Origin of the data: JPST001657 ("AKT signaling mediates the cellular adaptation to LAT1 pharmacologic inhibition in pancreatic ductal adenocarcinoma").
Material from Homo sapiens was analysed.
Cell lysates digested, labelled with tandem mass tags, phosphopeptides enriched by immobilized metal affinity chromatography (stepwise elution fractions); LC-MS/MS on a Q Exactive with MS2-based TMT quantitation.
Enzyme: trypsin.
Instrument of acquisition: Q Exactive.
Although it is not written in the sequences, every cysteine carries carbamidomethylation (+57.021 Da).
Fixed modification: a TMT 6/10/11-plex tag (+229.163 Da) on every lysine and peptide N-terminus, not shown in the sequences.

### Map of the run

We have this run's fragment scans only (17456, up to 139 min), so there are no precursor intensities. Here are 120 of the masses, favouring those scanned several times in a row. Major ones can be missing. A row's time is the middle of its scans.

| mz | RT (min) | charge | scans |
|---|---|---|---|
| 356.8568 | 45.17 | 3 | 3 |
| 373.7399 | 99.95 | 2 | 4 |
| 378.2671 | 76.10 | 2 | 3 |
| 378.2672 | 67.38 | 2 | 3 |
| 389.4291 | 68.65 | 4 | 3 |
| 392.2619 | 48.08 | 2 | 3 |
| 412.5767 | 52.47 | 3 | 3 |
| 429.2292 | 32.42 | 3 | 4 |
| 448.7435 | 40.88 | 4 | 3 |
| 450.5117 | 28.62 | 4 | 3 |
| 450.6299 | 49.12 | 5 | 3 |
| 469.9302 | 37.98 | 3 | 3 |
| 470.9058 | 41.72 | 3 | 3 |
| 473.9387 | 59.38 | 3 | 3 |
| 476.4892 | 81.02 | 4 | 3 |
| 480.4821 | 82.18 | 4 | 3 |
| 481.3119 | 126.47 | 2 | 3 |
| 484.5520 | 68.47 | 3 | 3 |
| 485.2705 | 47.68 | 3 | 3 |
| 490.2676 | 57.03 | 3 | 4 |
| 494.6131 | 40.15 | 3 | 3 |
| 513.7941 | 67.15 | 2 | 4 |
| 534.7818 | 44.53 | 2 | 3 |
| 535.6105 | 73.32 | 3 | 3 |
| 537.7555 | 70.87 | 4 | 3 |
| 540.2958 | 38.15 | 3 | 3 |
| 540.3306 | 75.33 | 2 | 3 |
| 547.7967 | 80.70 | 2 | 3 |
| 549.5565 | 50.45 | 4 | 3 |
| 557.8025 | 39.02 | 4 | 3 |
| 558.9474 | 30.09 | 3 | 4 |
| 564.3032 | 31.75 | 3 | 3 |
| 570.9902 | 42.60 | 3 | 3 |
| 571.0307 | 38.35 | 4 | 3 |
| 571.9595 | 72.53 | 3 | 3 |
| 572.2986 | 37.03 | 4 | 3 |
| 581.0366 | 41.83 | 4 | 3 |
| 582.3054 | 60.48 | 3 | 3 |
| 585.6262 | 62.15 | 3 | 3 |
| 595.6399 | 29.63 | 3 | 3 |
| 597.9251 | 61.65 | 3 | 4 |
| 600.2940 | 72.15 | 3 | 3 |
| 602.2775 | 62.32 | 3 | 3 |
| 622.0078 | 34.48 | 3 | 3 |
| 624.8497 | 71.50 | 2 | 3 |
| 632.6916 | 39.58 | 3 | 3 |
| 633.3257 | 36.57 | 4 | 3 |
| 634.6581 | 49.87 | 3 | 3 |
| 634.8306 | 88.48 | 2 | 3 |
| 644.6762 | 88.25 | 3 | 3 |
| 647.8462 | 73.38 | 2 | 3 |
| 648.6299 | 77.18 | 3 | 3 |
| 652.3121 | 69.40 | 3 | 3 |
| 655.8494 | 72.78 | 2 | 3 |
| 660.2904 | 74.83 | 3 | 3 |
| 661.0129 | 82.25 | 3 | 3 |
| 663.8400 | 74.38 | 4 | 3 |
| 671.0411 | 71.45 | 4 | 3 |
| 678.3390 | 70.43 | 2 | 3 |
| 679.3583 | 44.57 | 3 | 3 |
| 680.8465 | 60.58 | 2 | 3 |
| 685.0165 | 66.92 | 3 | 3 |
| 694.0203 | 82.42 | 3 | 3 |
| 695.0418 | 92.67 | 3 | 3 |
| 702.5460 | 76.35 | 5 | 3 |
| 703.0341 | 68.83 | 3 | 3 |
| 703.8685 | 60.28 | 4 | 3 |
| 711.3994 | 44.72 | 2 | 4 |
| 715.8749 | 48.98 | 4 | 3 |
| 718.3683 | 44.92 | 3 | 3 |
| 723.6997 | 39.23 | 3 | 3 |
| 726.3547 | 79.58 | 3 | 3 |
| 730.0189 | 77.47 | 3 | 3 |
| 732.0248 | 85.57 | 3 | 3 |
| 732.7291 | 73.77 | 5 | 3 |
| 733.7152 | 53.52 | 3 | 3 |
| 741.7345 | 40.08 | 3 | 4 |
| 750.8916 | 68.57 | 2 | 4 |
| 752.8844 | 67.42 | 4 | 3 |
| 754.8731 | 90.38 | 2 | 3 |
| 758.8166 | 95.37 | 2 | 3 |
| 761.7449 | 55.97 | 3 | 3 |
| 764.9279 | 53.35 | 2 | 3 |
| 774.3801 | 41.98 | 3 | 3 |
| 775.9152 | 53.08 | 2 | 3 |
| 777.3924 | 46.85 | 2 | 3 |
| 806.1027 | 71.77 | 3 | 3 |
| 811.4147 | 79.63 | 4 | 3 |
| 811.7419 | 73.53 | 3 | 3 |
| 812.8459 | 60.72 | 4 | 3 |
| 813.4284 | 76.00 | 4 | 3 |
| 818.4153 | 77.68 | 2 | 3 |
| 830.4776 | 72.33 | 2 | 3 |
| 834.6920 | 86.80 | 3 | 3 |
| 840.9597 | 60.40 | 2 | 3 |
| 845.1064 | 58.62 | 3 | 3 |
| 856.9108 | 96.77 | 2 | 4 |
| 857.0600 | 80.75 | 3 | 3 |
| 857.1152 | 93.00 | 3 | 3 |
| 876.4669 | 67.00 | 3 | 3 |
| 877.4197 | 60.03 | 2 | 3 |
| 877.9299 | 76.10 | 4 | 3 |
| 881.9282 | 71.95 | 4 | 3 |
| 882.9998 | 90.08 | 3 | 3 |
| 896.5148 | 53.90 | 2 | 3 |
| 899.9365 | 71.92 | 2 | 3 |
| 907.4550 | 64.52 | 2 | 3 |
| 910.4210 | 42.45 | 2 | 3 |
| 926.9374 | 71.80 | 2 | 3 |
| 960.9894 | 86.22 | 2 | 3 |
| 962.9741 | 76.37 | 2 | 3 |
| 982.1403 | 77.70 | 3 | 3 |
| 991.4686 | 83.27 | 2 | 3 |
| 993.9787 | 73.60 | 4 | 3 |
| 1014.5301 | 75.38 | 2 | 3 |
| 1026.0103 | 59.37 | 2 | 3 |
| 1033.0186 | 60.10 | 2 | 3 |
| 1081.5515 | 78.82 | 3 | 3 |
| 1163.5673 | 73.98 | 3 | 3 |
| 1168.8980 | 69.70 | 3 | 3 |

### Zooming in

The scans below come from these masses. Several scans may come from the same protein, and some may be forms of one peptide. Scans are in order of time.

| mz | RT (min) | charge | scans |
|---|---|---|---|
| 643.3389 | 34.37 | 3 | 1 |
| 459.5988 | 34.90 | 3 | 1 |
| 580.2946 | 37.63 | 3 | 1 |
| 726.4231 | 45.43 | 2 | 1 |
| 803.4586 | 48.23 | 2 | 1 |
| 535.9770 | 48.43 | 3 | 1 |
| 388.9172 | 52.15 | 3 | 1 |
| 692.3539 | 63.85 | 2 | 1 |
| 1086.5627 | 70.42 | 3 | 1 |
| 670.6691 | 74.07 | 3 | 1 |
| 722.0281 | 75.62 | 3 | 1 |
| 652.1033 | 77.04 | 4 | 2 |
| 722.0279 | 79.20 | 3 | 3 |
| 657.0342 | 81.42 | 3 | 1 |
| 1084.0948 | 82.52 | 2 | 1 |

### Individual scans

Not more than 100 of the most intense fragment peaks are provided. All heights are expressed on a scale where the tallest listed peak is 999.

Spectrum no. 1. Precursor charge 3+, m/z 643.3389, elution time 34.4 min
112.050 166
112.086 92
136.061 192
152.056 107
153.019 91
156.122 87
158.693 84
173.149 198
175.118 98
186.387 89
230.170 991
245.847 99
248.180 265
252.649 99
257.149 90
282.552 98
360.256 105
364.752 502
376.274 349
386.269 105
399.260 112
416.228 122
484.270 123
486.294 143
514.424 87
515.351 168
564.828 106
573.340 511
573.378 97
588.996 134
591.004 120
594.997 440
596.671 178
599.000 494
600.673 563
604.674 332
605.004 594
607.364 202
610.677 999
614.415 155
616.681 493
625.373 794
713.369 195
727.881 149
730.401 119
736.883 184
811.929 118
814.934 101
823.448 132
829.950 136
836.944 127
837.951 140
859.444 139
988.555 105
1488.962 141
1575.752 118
Annotation: y1+ +K 376.274, y4++ +PVR 364.752, b1+ +R 386.269, b4+ +NTE 730.401, b5+ +E 859.444, y2-NH3+ 515.351, y3-NH3+ 614.415, y5-H3PO4++ 399.260, y7-H3PO4++ 486.294, b4-NH3+ 713.369, b11-H3PO4++ 727.881, precursor-H3PO4+++ 610.677, R-NH3 immonium 112.086, intact tag 230.170
Top hit: RNTEESSS(ph)PVRK 0.90

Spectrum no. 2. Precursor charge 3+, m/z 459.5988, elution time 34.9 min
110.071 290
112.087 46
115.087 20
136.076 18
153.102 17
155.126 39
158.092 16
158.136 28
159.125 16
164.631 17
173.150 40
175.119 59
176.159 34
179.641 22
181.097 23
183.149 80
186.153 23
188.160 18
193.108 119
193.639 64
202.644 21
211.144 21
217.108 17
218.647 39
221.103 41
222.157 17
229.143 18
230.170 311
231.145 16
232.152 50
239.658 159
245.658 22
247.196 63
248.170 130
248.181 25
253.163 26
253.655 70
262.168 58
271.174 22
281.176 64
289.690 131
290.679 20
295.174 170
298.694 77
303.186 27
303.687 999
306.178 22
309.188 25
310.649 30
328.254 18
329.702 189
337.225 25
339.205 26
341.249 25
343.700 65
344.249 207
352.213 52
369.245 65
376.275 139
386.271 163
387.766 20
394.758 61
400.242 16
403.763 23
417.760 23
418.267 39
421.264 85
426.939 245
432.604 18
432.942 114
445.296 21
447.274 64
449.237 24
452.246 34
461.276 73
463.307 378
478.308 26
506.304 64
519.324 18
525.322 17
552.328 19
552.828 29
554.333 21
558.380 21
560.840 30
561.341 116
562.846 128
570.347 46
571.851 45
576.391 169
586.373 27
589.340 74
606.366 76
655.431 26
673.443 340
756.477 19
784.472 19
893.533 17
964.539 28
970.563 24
Annotation: y1+ +K 376.275, y2+ +S 463.307, y3+ +L 576.391, y4+ +P 673.443, y4++ 337.225, b1+ +R 386.271, b1++ 193.639, b2++ +H 262.168, y2-H2O+ 445.296, y3-H2O+ 558.380, y4-H2O+ 655.431, y5-H3PO4+ 756.477, y6-H3PO4+ 893.533, y6-H3PO4++ 447.274, b2-NH3+ 506.304, b2-H2O++ 253.163, b2-NH3++ 253.655, b3-H3PO4+ 606.366, b3-H3PO4++ 303.687, b4-H3PO4++ 352.213, precursor-H3PO4+++ 426.939, internal PL-CO 183.149, internal PL 211.144, H immonium 110.071, R-NH3 immonium 112.087, intact tag 230.170
Top hit: RHT(ph)PLSK 0.99

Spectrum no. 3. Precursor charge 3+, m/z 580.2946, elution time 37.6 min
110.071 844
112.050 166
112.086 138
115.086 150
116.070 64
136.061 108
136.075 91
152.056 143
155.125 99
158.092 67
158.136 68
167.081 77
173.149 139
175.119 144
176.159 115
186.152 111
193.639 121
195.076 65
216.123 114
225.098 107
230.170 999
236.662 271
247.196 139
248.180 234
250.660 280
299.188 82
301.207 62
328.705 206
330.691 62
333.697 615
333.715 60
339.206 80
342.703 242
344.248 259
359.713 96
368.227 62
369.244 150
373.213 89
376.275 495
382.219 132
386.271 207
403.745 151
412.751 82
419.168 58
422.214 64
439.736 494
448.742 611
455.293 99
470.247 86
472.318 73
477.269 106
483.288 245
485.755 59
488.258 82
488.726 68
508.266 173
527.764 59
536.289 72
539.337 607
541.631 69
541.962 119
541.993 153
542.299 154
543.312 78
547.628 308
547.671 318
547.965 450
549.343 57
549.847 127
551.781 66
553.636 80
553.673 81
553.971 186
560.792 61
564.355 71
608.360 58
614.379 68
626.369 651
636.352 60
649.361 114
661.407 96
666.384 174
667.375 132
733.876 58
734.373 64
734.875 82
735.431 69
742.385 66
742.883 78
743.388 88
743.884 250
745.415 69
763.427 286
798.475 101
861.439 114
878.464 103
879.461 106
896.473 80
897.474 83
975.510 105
Annotation: y1+ +K 376.275, y2+ +Y 539.337, y3+ +S 626.369, y4+ +H 763.427, y4++ 382.219, y5+ +D 878.464, y5++ 439.736, y6+ +P 975.510, y6++ 488.258, b1+ +R 386.271, b1++ 193.639, b2++ +N 250.660, b3++ +P 299.188, b6++ +S(ph)PD 488.726, y3-H2O+ 608.360, y4-H2O+ 745.415, y4-H2O++ 373.213, y5-NH3+ 861.439, b2-NH3+ 483.288, b4-H3PO4+ 666.384, b4-H3PO4++ 333.697, b7-H3PO4++ 508.266, b8-H3PO4++ 551.781, a2+ 472.318, precursor-H3PO4+++ 547.628, internal HS 225.098, H immonium 110.071, R-NH3 immonium 112.086, Y immonium 136.075, intact tag 230.170, precursor-H3PO4+++ isotope 547.965, y5+ isotope 879.461
Top hit: RNPS(ph)PDHSYK 0.99

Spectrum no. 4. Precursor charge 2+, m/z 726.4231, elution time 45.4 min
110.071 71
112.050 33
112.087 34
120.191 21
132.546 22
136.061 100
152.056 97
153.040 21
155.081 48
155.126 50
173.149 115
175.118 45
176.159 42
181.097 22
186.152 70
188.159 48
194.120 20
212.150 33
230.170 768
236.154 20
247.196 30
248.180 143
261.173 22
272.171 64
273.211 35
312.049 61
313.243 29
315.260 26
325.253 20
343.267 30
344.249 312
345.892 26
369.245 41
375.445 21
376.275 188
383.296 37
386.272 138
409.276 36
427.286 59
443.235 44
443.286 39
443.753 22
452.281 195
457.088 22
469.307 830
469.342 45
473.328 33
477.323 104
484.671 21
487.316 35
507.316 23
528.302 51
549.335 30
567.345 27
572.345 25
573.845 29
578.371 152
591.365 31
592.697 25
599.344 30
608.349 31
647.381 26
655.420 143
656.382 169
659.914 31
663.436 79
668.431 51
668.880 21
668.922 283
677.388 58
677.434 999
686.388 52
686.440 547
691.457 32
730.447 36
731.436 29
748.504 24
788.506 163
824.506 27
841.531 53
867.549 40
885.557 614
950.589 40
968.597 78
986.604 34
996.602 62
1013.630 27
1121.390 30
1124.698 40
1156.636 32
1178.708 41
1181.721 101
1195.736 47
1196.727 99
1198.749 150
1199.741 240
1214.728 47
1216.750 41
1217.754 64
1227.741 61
Annotation: y1+ +K 376.275, y2+ +T 477.323, y3+ +T 578.371, y4+ +I 691.457, y5+ +P 788.506, y6+ +P 885.557, y6++ 443.286, b1+ +R 386.272, y6-H2O+ 867.549, y7-H3PO4+ 968.597, b2-H3PO4+ 469.307, precursor-H3PO4++ 677.434, R-NH3 immonium 112.087, intact tag 230.170
Top hit: RT(ph)PPITTK 0.99

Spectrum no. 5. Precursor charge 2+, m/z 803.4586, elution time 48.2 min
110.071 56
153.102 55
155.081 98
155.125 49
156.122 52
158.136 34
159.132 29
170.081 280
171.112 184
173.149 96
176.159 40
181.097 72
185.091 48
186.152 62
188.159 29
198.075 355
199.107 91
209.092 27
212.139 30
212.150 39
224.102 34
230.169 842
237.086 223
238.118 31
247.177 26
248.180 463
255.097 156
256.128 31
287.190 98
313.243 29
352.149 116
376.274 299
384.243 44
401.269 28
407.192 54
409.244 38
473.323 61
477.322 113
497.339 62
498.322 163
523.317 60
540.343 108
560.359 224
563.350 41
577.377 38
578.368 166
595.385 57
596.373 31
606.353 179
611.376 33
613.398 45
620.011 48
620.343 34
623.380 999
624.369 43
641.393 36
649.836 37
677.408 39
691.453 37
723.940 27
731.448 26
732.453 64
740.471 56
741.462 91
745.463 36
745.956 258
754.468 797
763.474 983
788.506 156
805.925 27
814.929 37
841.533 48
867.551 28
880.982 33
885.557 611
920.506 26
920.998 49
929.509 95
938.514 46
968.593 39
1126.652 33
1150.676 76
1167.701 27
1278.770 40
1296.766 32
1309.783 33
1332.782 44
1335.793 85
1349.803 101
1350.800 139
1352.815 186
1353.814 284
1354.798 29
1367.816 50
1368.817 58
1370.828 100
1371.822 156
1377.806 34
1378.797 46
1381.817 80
Relative to scan 4, this peptide measures about 154.07 Da heavier. Recurring here: that scan's y1+, y2+, y3+, y4+, y5+ and y6+. Shifted by that mass: that scan's b1+ to 540.343 (b3+ here).
Annotation: y1+ +K 376.274, y2+ +T 477.322, y3+ +T 578.368, y4+ +I 691.453, y5+ +P 788.506, y6+ +P 885.557, b1+ +G 287.190, b2+ +P 384.243, b3+ +R 540.343, y3-H2O+ 560.359, y6-H2O+ 867.551, y7-H3PO4+ 968.593, y9-H3PO4++ 611.376, b3-NH3+ 523.317, b4-H3PO4+ 623.380, b6-H3PO4++ 409.244, precursor-H3PO4++ 754.468, intact tag 230.169
Top hit: GPRT(ph)PPITTK 0.99

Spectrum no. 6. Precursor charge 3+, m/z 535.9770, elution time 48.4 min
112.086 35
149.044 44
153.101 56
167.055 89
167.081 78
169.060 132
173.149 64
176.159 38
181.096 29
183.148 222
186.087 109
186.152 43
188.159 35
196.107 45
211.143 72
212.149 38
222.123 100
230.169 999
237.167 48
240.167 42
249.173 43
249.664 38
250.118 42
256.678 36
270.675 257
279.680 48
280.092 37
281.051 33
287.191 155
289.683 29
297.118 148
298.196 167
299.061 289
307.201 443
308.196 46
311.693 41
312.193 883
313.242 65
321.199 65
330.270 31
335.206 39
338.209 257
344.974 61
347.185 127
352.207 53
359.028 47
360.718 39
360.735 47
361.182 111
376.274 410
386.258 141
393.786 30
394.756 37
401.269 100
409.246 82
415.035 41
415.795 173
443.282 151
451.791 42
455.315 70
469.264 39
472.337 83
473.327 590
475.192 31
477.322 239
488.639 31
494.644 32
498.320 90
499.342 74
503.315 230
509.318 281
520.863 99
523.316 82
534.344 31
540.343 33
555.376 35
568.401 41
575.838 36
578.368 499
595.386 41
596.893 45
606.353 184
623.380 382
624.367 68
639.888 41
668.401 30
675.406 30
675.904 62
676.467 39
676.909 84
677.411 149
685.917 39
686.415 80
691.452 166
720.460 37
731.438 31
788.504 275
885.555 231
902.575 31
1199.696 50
The same neutral mass as scan 5, at another charge and at about the same time. The peaks in common include scan 5's b1+, b3+, y1+, y2+, y3+, y4+, y5+ and y6+.
Annotation: y1+ +K 376.274, y2+ +T 477.322, y3+ +T 578.368, y4+ +I 691.452, y5+ +P 788.504, y5++ 394.756, y6+ +P 885.555, y6++ 443.282, b1+ +G 287.191, b3+ +PR 540.343, b3++ 270.675, b4++ +T(ph) 361.182, b3-NH3+ 523.316, b4-H3PO4+ 623.380, b4-H3PO4++ 312.193, b5-H3PO4++ 360.718, b6-H3PO4++ 409.246, precursor-H3PO4+++ 503.315, internal PPI 308.196, R-NH3 immonium 112.086, intact tag 230.169
Top hit: GPRT(ph)PPITTK 0.99

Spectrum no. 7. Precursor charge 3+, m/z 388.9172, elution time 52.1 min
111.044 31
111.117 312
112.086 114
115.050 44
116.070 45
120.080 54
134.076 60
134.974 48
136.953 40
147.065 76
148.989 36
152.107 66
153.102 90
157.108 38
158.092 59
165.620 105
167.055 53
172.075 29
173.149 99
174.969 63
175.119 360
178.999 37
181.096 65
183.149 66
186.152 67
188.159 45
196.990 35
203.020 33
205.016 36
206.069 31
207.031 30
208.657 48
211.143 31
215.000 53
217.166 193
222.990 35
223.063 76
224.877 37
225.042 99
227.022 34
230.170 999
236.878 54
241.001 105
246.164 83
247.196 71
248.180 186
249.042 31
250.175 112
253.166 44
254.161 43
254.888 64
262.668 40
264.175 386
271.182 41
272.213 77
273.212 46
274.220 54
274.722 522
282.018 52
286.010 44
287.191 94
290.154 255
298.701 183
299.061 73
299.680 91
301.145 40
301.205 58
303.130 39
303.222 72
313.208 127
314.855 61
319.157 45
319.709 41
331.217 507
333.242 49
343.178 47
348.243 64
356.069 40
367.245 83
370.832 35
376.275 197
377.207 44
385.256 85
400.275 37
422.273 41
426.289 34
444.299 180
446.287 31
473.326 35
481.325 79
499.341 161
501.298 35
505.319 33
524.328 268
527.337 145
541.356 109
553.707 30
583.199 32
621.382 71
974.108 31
Annotation: y1+ +R 175.119, y2+ +R 331.217, y3+ +L 444.299, y4+ +P 541.356, y4++ 271.182, y5++ +P 319.709, b1+ +T(-h2o) 313.208, b2+ +L 426.289, b3+ +T 527.337, y1-H2O+ 157.108, y1-NH3+ 158.092, y4-NH3+ 524.328, y4-NH3++ 262.668, y5-NH3+ 621.382, a3+ 499.341, internal PLR 367.245, R-NH3 immonium 112.086, intact tag 230.170
Top hit: T(-h2o)LTPPLRR 0.90

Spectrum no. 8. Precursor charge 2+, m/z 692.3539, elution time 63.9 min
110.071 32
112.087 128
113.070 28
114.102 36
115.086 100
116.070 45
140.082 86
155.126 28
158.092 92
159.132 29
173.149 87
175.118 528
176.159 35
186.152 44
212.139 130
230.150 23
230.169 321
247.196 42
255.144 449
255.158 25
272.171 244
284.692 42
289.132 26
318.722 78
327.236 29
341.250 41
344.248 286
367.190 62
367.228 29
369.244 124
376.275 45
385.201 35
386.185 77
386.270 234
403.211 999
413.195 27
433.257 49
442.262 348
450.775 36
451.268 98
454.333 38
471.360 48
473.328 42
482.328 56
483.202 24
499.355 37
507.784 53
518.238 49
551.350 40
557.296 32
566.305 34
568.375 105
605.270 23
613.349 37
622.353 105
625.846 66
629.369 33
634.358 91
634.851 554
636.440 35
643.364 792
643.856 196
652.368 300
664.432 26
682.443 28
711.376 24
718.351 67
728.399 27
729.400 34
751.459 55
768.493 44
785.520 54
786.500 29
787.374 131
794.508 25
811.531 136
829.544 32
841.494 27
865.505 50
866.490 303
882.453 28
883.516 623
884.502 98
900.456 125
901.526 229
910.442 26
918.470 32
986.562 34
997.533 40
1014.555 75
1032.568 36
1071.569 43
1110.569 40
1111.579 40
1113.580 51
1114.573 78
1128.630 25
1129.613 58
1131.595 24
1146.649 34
Annotation: y1+ +R 175.118, y2+ +P 272.171, y3+ +M 403.211, y4+ +D 518.238, y5+ +S 605.270, y6+ +L 718.351, b1+ +R 386.270, b2+ +I 499.355, y1-NH3+ 158.092, y2-NH3+ 255.144, y3-H2O+ 385.201, y3-NH3+ 386.185, y7-H3PO4+ 787.374, y8-H3PO4+ 900.456, b2-NH3+ 482.328, b3-H3PO4+ 568.375, b5-H3PO4+ 768.493, b6-H3PO4+ 883.516, b6-H3PO4++ 442.262, b7-H3PO4+ 1014.555, b7-H3PO4++ 507.784, a2+ 471.360, precursor-H3PO4++ 643.364, R-NH3 immonium 112.087, intact tag 230.169
Top hit: RIS(ph)LSDMPR 0.98

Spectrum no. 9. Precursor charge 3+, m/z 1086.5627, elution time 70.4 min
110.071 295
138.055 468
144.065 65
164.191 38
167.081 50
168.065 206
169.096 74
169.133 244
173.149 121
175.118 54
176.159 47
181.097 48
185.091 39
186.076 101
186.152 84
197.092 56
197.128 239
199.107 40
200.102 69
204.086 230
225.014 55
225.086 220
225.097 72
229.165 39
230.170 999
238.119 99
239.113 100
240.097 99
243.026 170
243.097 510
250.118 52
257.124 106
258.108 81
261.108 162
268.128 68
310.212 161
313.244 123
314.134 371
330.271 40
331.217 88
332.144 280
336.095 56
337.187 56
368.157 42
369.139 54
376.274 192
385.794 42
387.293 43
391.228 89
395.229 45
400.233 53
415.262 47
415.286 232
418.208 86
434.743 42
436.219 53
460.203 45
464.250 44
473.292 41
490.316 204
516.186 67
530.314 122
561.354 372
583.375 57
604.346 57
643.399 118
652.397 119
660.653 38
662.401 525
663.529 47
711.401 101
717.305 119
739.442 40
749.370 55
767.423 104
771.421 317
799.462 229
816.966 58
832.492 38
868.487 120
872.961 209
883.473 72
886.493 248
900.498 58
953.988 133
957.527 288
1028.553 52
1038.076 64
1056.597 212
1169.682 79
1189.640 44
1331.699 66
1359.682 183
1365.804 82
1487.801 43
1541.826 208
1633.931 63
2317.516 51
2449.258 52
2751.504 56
Annotation: no assignments
Top hit: no peptide assigned

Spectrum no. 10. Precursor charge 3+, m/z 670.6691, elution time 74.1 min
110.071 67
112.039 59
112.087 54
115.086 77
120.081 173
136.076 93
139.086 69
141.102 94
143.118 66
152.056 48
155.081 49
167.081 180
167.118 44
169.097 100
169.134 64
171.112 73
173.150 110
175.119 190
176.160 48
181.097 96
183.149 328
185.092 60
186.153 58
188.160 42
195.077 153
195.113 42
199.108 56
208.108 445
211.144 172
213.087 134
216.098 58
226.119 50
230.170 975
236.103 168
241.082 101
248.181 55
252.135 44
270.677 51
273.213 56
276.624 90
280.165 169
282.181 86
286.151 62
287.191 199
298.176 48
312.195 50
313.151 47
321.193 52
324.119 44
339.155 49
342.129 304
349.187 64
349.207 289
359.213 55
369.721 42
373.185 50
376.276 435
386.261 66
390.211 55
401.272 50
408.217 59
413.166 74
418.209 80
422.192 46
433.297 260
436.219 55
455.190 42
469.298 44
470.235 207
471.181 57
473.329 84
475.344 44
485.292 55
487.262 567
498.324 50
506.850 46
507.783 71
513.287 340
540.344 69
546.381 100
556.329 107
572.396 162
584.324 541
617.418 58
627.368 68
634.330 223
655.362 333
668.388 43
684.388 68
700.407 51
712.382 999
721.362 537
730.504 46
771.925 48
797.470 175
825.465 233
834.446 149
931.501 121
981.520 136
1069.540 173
Annotation: y1+ +R 175.119, y3+ +SQ 390.211, y4+ +P 487.262, y5+ +F 634.330, y6+ +S 721.362, y7+ +L 834.446, y8+ +P 931.501, b1+ +G 287.191, b3+ +PE 513.287, b4+ +A 584.324, b5+ +A 655.362, b6+ +G 712.382, b7+ +L 825.465, y2-NH3+ 286.151, y3-NH3+ 373.185, y4-NH3+ 470.235, b9-H3PO4+ 981.520, a3+ 485.292, a4+ 556.329, a5+ 627.368, a6+ 684.388, a7+ 797.470, internal PLS-H2O 280.165, internal PLS 298.176, internal PSQ 313.151, R-NH3 immonium 112.087, F immonium 120.081, intact tag 230.170
Top hit: GPEAAGLSS(ph)PLSFPSQR 0.75; or GPEAAGLS(ph)SPLSFPSQR 0.20

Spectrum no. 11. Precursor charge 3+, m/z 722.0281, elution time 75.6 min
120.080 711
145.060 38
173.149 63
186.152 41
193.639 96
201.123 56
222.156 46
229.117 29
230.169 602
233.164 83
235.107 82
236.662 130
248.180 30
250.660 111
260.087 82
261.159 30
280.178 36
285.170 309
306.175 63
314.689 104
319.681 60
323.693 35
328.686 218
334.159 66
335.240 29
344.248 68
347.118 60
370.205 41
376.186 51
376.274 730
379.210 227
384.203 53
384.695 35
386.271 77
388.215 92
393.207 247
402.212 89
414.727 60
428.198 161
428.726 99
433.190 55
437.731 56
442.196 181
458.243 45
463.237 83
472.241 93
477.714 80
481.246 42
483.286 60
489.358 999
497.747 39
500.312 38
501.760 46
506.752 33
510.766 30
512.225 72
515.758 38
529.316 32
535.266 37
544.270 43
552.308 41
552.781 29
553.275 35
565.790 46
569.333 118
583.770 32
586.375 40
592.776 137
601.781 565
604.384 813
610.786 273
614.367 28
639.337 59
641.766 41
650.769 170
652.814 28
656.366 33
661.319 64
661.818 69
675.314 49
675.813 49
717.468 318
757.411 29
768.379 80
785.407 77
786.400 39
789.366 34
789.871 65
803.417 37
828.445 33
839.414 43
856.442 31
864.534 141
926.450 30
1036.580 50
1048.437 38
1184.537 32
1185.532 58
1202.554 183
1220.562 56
Annotation: y1+ +K 376.274, y2+ +L 489.358, y3+ +D 604.384, y4+ +L 717.468, y5+ +F 864.534, y7+ +GD 1036.580, b1+ +R 386.271, b1++ 193.639, b2+ +N 500.312, b2++ 250.660, b3++ +S(ph) 334.159, b5++ +SE 442.196, b6++ +A 477.714, b10++ 650.769, y3-H2O+ 586.375, b2-NH3+ 483.286, b3-H3PO4+ 569.333, b3-H3PO4++ 285.170, b4-H3PO4+ 656.366, b4-H3PO4++ 328.686, b5-H3PO4+ 785.407, b5-H3PO4++ 393.207, b5-H2O++ 433.190, b6-H3PO4+ 856.442, b6-H3PO4++ 428.726, b7-H3PO4++ 472.241, b7-H2O++ 512.225, b8-H3PO4++ 515.758, b9-H3PO4++ 544.270, b10-H3PO4+ 1202.554, b10-H3PO4++ 601.781, b10-H2O++ 641.766, b11-H3PO4++ 675.314, b13-H3PO4++ 789.366, internal SG 145.060, internal LD-CO 201.123, internal LD 229.117, internal FL-CO 233.164, internal SGD 260.087, internal FL 261.159, internal SSGD 347.118, internal DFL 376.186, F immonium 120.080, intact tag 230.169, b11-H3PO4++ isotope 675.813, b13-H3PO4++ isotope 789.871
Top hit: RNS(ph)SEASSGDFLDLK 0.99

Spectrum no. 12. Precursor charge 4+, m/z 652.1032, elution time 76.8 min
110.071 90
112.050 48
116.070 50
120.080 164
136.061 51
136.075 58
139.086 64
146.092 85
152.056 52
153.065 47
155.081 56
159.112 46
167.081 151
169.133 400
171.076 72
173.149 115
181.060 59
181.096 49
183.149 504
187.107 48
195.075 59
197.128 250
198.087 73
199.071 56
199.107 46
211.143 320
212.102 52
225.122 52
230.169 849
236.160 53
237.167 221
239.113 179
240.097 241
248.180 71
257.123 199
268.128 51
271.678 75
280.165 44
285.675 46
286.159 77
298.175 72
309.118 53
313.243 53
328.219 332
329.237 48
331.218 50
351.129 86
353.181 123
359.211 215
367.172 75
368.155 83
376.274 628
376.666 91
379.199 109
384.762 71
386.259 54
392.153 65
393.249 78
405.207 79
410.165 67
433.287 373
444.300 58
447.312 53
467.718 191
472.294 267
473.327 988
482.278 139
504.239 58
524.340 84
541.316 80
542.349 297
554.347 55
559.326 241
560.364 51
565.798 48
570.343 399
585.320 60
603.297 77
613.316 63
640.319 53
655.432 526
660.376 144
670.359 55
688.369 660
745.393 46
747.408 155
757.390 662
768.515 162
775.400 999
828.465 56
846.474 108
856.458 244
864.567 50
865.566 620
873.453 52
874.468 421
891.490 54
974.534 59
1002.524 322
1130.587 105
Annotation: y1+ +K 376.274, y2+ +P 473.327, y2++ 237.167, y3+ +S(ph) 640.319, y6++ +PLI 482.278, b1+ +E 359.211, b2+ +L 472.294, b3+ +S 559.326, b4+ +E 688.369, b5+ +S 775.400, b6+ +V 874.468, b7+ +Q 1002.524, b8+ +Q 1130.587, y3-H3PO4+ 542.349, y3-H3PO4++ 271.678, y4-H3PO4+ 655.432, y4-H3PO4++ 328.219, y5-H3PO4+ 768.515, y5-H3PO4++ 384.762, y6-H3PO4+ 865.566, y6-H3PO4++ 433.287, b3-H2O+ 541.316, b4-H2O+ 670.359, b5-H2O+ 757.390, b6-H2O+ 856.458, a1+ 331.218, a2+ 444.300, a4+ 660.376, a5+ 747.408, a6+ 846.474, a7+ 974.534, internal SV-CO 159.112, internal PV-CO 169.133, internal TP-H2O 181.096, internal PL-CO 183.149, internal SV 187.107, internal PV 197.128, internal TP 199.107, internal PL 211.143, internal QQ 257.123, internal TPV-H2O 280.165, internal TPV 298.175, intact tag 230.169
Top hit: ELSESVQQQSTPVPLIS(ph)PK 0.99

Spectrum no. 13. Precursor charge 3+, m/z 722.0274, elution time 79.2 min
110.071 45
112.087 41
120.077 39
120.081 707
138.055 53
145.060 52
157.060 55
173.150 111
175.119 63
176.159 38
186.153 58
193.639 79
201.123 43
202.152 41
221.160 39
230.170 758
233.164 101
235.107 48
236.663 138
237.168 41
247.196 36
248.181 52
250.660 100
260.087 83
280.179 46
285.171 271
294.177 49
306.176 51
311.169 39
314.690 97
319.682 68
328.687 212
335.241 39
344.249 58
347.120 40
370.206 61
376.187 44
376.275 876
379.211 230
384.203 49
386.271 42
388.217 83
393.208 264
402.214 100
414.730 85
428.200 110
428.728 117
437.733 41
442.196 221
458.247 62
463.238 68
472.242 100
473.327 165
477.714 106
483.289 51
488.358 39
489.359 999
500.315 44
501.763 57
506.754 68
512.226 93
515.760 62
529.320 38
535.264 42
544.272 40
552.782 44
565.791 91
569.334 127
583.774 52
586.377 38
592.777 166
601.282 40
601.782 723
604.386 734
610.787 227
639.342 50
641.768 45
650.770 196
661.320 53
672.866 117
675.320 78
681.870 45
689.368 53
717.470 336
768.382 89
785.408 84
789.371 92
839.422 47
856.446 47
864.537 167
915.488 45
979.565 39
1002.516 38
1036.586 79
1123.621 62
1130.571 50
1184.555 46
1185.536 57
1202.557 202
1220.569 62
The same precursor as scan 11, but 4 min later. Shared peaks include that scan's b6++, b10++, y1+, y2+, y3+, y4+, y5+ and y7+.
Annotation: y1+ +K 376.275, y2+ +L 489.359, y3+ +D 604.386, y4+ +L 717.470, y5+ +F 864.537, y6+ +D 979.565, y7+ +G 1036.586, y8+ +S 1123.621, b1+ +R 386.271, b1++ 193.639, b2+ +N 500.315, b2++ 250.660, b5++ +S(ph)SE 442.196, b6++ +A 477.714, b10++ 650.770, y3-H2O+ 586.377, b2-NH3+ 483.289, b3-H3PO4+ 569.334, b3-H3PO4++ 285.171, b4-H3PO4++ 328.687, b5-H3PO4+ 785.408, b5-H3PO4++ 393.208, b6-H3PO4+ 856.446, b6-H3PO4++ 428.728, b7-H3PO4++ 472.242, b7-H2O++ 512.226, b8-H3PO4++ 515.760, b9-H3PO4++ 544.272, b10-H3PO4+ 1202.557, b10-H3PO4++ 601.782, b10-H2O++ 641.768, b11-H3PO4++ 675.320, b13-H3PO4++ 789.371, precursor-H3PO4+++ 689.368, internal SG 145.060, internal SGD 260.087, internal SSGD 347.120, internal DFL 376.187, R-NH3 immonium 112.087, F immonium 120.081, intact tag 230.170
Top hit: RNS(ph)SEASSGDFLDLK 0.95

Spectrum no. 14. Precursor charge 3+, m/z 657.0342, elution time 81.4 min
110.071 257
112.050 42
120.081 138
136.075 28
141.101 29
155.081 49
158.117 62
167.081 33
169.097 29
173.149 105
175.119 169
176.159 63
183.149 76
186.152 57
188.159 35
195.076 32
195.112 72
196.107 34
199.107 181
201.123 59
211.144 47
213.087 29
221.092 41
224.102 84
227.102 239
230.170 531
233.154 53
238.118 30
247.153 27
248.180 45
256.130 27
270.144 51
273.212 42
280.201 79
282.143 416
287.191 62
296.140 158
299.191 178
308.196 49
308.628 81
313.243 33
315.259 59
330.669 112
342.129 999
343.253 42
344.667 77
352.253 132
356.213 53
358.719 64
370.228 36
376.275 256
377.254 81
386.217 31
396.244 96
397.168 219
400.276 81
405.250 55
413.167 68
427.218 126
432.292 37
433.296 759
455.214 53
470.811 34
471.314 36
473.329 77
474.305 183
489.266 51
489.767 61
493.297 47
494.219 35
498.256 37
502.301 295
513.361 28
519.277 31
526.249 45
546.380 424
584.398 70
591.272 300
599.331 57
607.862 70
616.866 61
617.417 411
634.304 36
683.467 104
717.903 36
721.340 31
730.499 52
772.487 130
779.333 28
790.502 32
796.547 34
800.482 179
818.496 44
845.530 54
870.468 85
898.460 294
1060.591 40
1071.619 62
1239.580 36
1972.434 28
Annotation: y1+ +K 376.275, y2+ +G 433.296, y3+ +L 546.380, y4+ +A 617.417, y5+ +I 730.499, y6+ +D 845.530, y8+ +PE 1071.619, b1+ +S(ph) 397.168, b2+ +P 494.219, b3+ +P 591.272, b6+ +PPI 898.460, b9+ +PED 1239.580, b2-H3PO4+ 396.244, b3-H3PO4+ 493.297, b6-H3PO4+ 800.482, a6+ 870.468, internal PPI 308.196, internal PED 342.129, internal PPPI 405.250, internal IPED 455.214, internal PPPPI 502.301, internal PEDIA 526.249, intact tag 230.170
Top hit: S(ph)PPPPIPEDIALGK 0.99

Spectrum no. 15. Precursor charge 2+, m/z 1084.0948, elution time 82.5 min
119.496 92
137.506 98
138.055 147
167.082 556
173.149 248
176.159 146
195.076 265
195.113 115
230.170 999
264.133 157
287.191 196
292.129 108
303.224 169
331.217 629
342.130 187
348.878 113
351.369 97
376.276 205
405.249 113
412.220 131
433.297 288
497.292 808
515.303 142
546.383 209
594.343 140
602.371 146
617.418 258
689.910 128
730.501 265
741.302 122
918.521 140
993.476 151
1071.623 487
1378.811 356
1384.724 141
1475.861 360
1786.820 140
Against scan 14, this peptide measures about 198.09 Da heavier. The peaks in common include that scan's y1+, y2+, y3+, y4+, y5+ and y8+.
Annotation: y1+ +K 376.276, y2+ +G 433.297, y3+ +L 546.383, y4+ +A 617.418, y5+ +I 730.501, y8+ +PED 1071.623, y11+ +PPI 1378.811, y11++ 689.910, y12+ +P 1475.861, b1+ +T 331.217, b3-H3PO4+ 497.292, b4-H3PO4+ 594.343, a1+ 303.224, internal PP 195.113, internal PED 342.130, internal PPPI 405.249, intact tag 230.170
Top hit: TPS(ph)PPPPIPEDIALGK 0.99

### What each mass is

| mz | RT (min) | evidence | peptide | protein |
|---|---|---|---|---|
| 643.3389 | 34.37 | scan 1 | RNTEESSS(ph)PVRK | ZC3H13 |
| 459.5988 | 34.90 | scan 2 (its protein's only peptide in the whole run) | RHT(ph)PLSK | SUMO3 (or a close relative) (rests on one peptide) |
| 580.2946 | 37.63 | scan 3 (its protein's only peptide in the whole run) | RNPS(ph)PDHSYK | ZRSR2 (rests on one peptide) |
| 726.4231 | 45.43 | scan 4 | RT(ph)PPITTK | ZC3H13 |
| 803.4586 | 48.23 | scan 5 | GPRT(ph)PPITTK | ZC3H13 |
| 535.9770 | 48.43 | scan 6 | GPRT(ph)PPITTK | ZC3H13 |
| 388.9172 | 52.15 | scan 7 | T(-h2o)LTPPLRR | ZC3H13 |
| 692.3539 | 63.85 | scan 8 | RIS(ph)LSDMPR | ZMYND8 |
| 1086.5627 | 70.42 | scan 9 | unlabelled | - |
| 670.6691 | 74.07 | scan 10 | GPEAAGLSS(ph)PLSFPSQR (site uncertain) | DOT1L |
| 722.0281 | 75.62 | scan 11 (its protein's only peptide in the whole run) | RNS(ph)SEASSGDFLDLK | JPT1 (rests on one peptide) |
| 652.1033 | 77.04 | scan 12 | ELSESVQQQSTPVPLIS(ph)PK | ZMYND8 |
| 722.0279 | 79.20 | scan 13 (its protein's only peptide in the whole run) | RNS(ph)SEASSGDFLDLK | JPT1 (rests on one peptide) |
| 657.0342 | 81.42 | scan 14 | S(ph)PPPPIPEDIALGK | ZC3H13 |
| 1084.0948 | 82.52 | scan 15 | TPS(ph)PPPPIPEDIALGK | ZC3H13 |

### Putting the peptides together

- Scans 1, 4, 5, 6, 7, 14 and 15: 6 peptides of Zinc finger CCCH domain-containing protein 13 (ZC3H13, Q5T200). These scans cover residues 103-114, 263-278, 362-369 and 1030-1039 of its 1668 residues.
- Scans 8 and 12: 2 peptides of MYND-type zinc finger-containing chromatin reader ZMYND8 (ZMYND8, Q9ULU4). These scans cover residues 423-431 and 531-549 of its 1186 residues.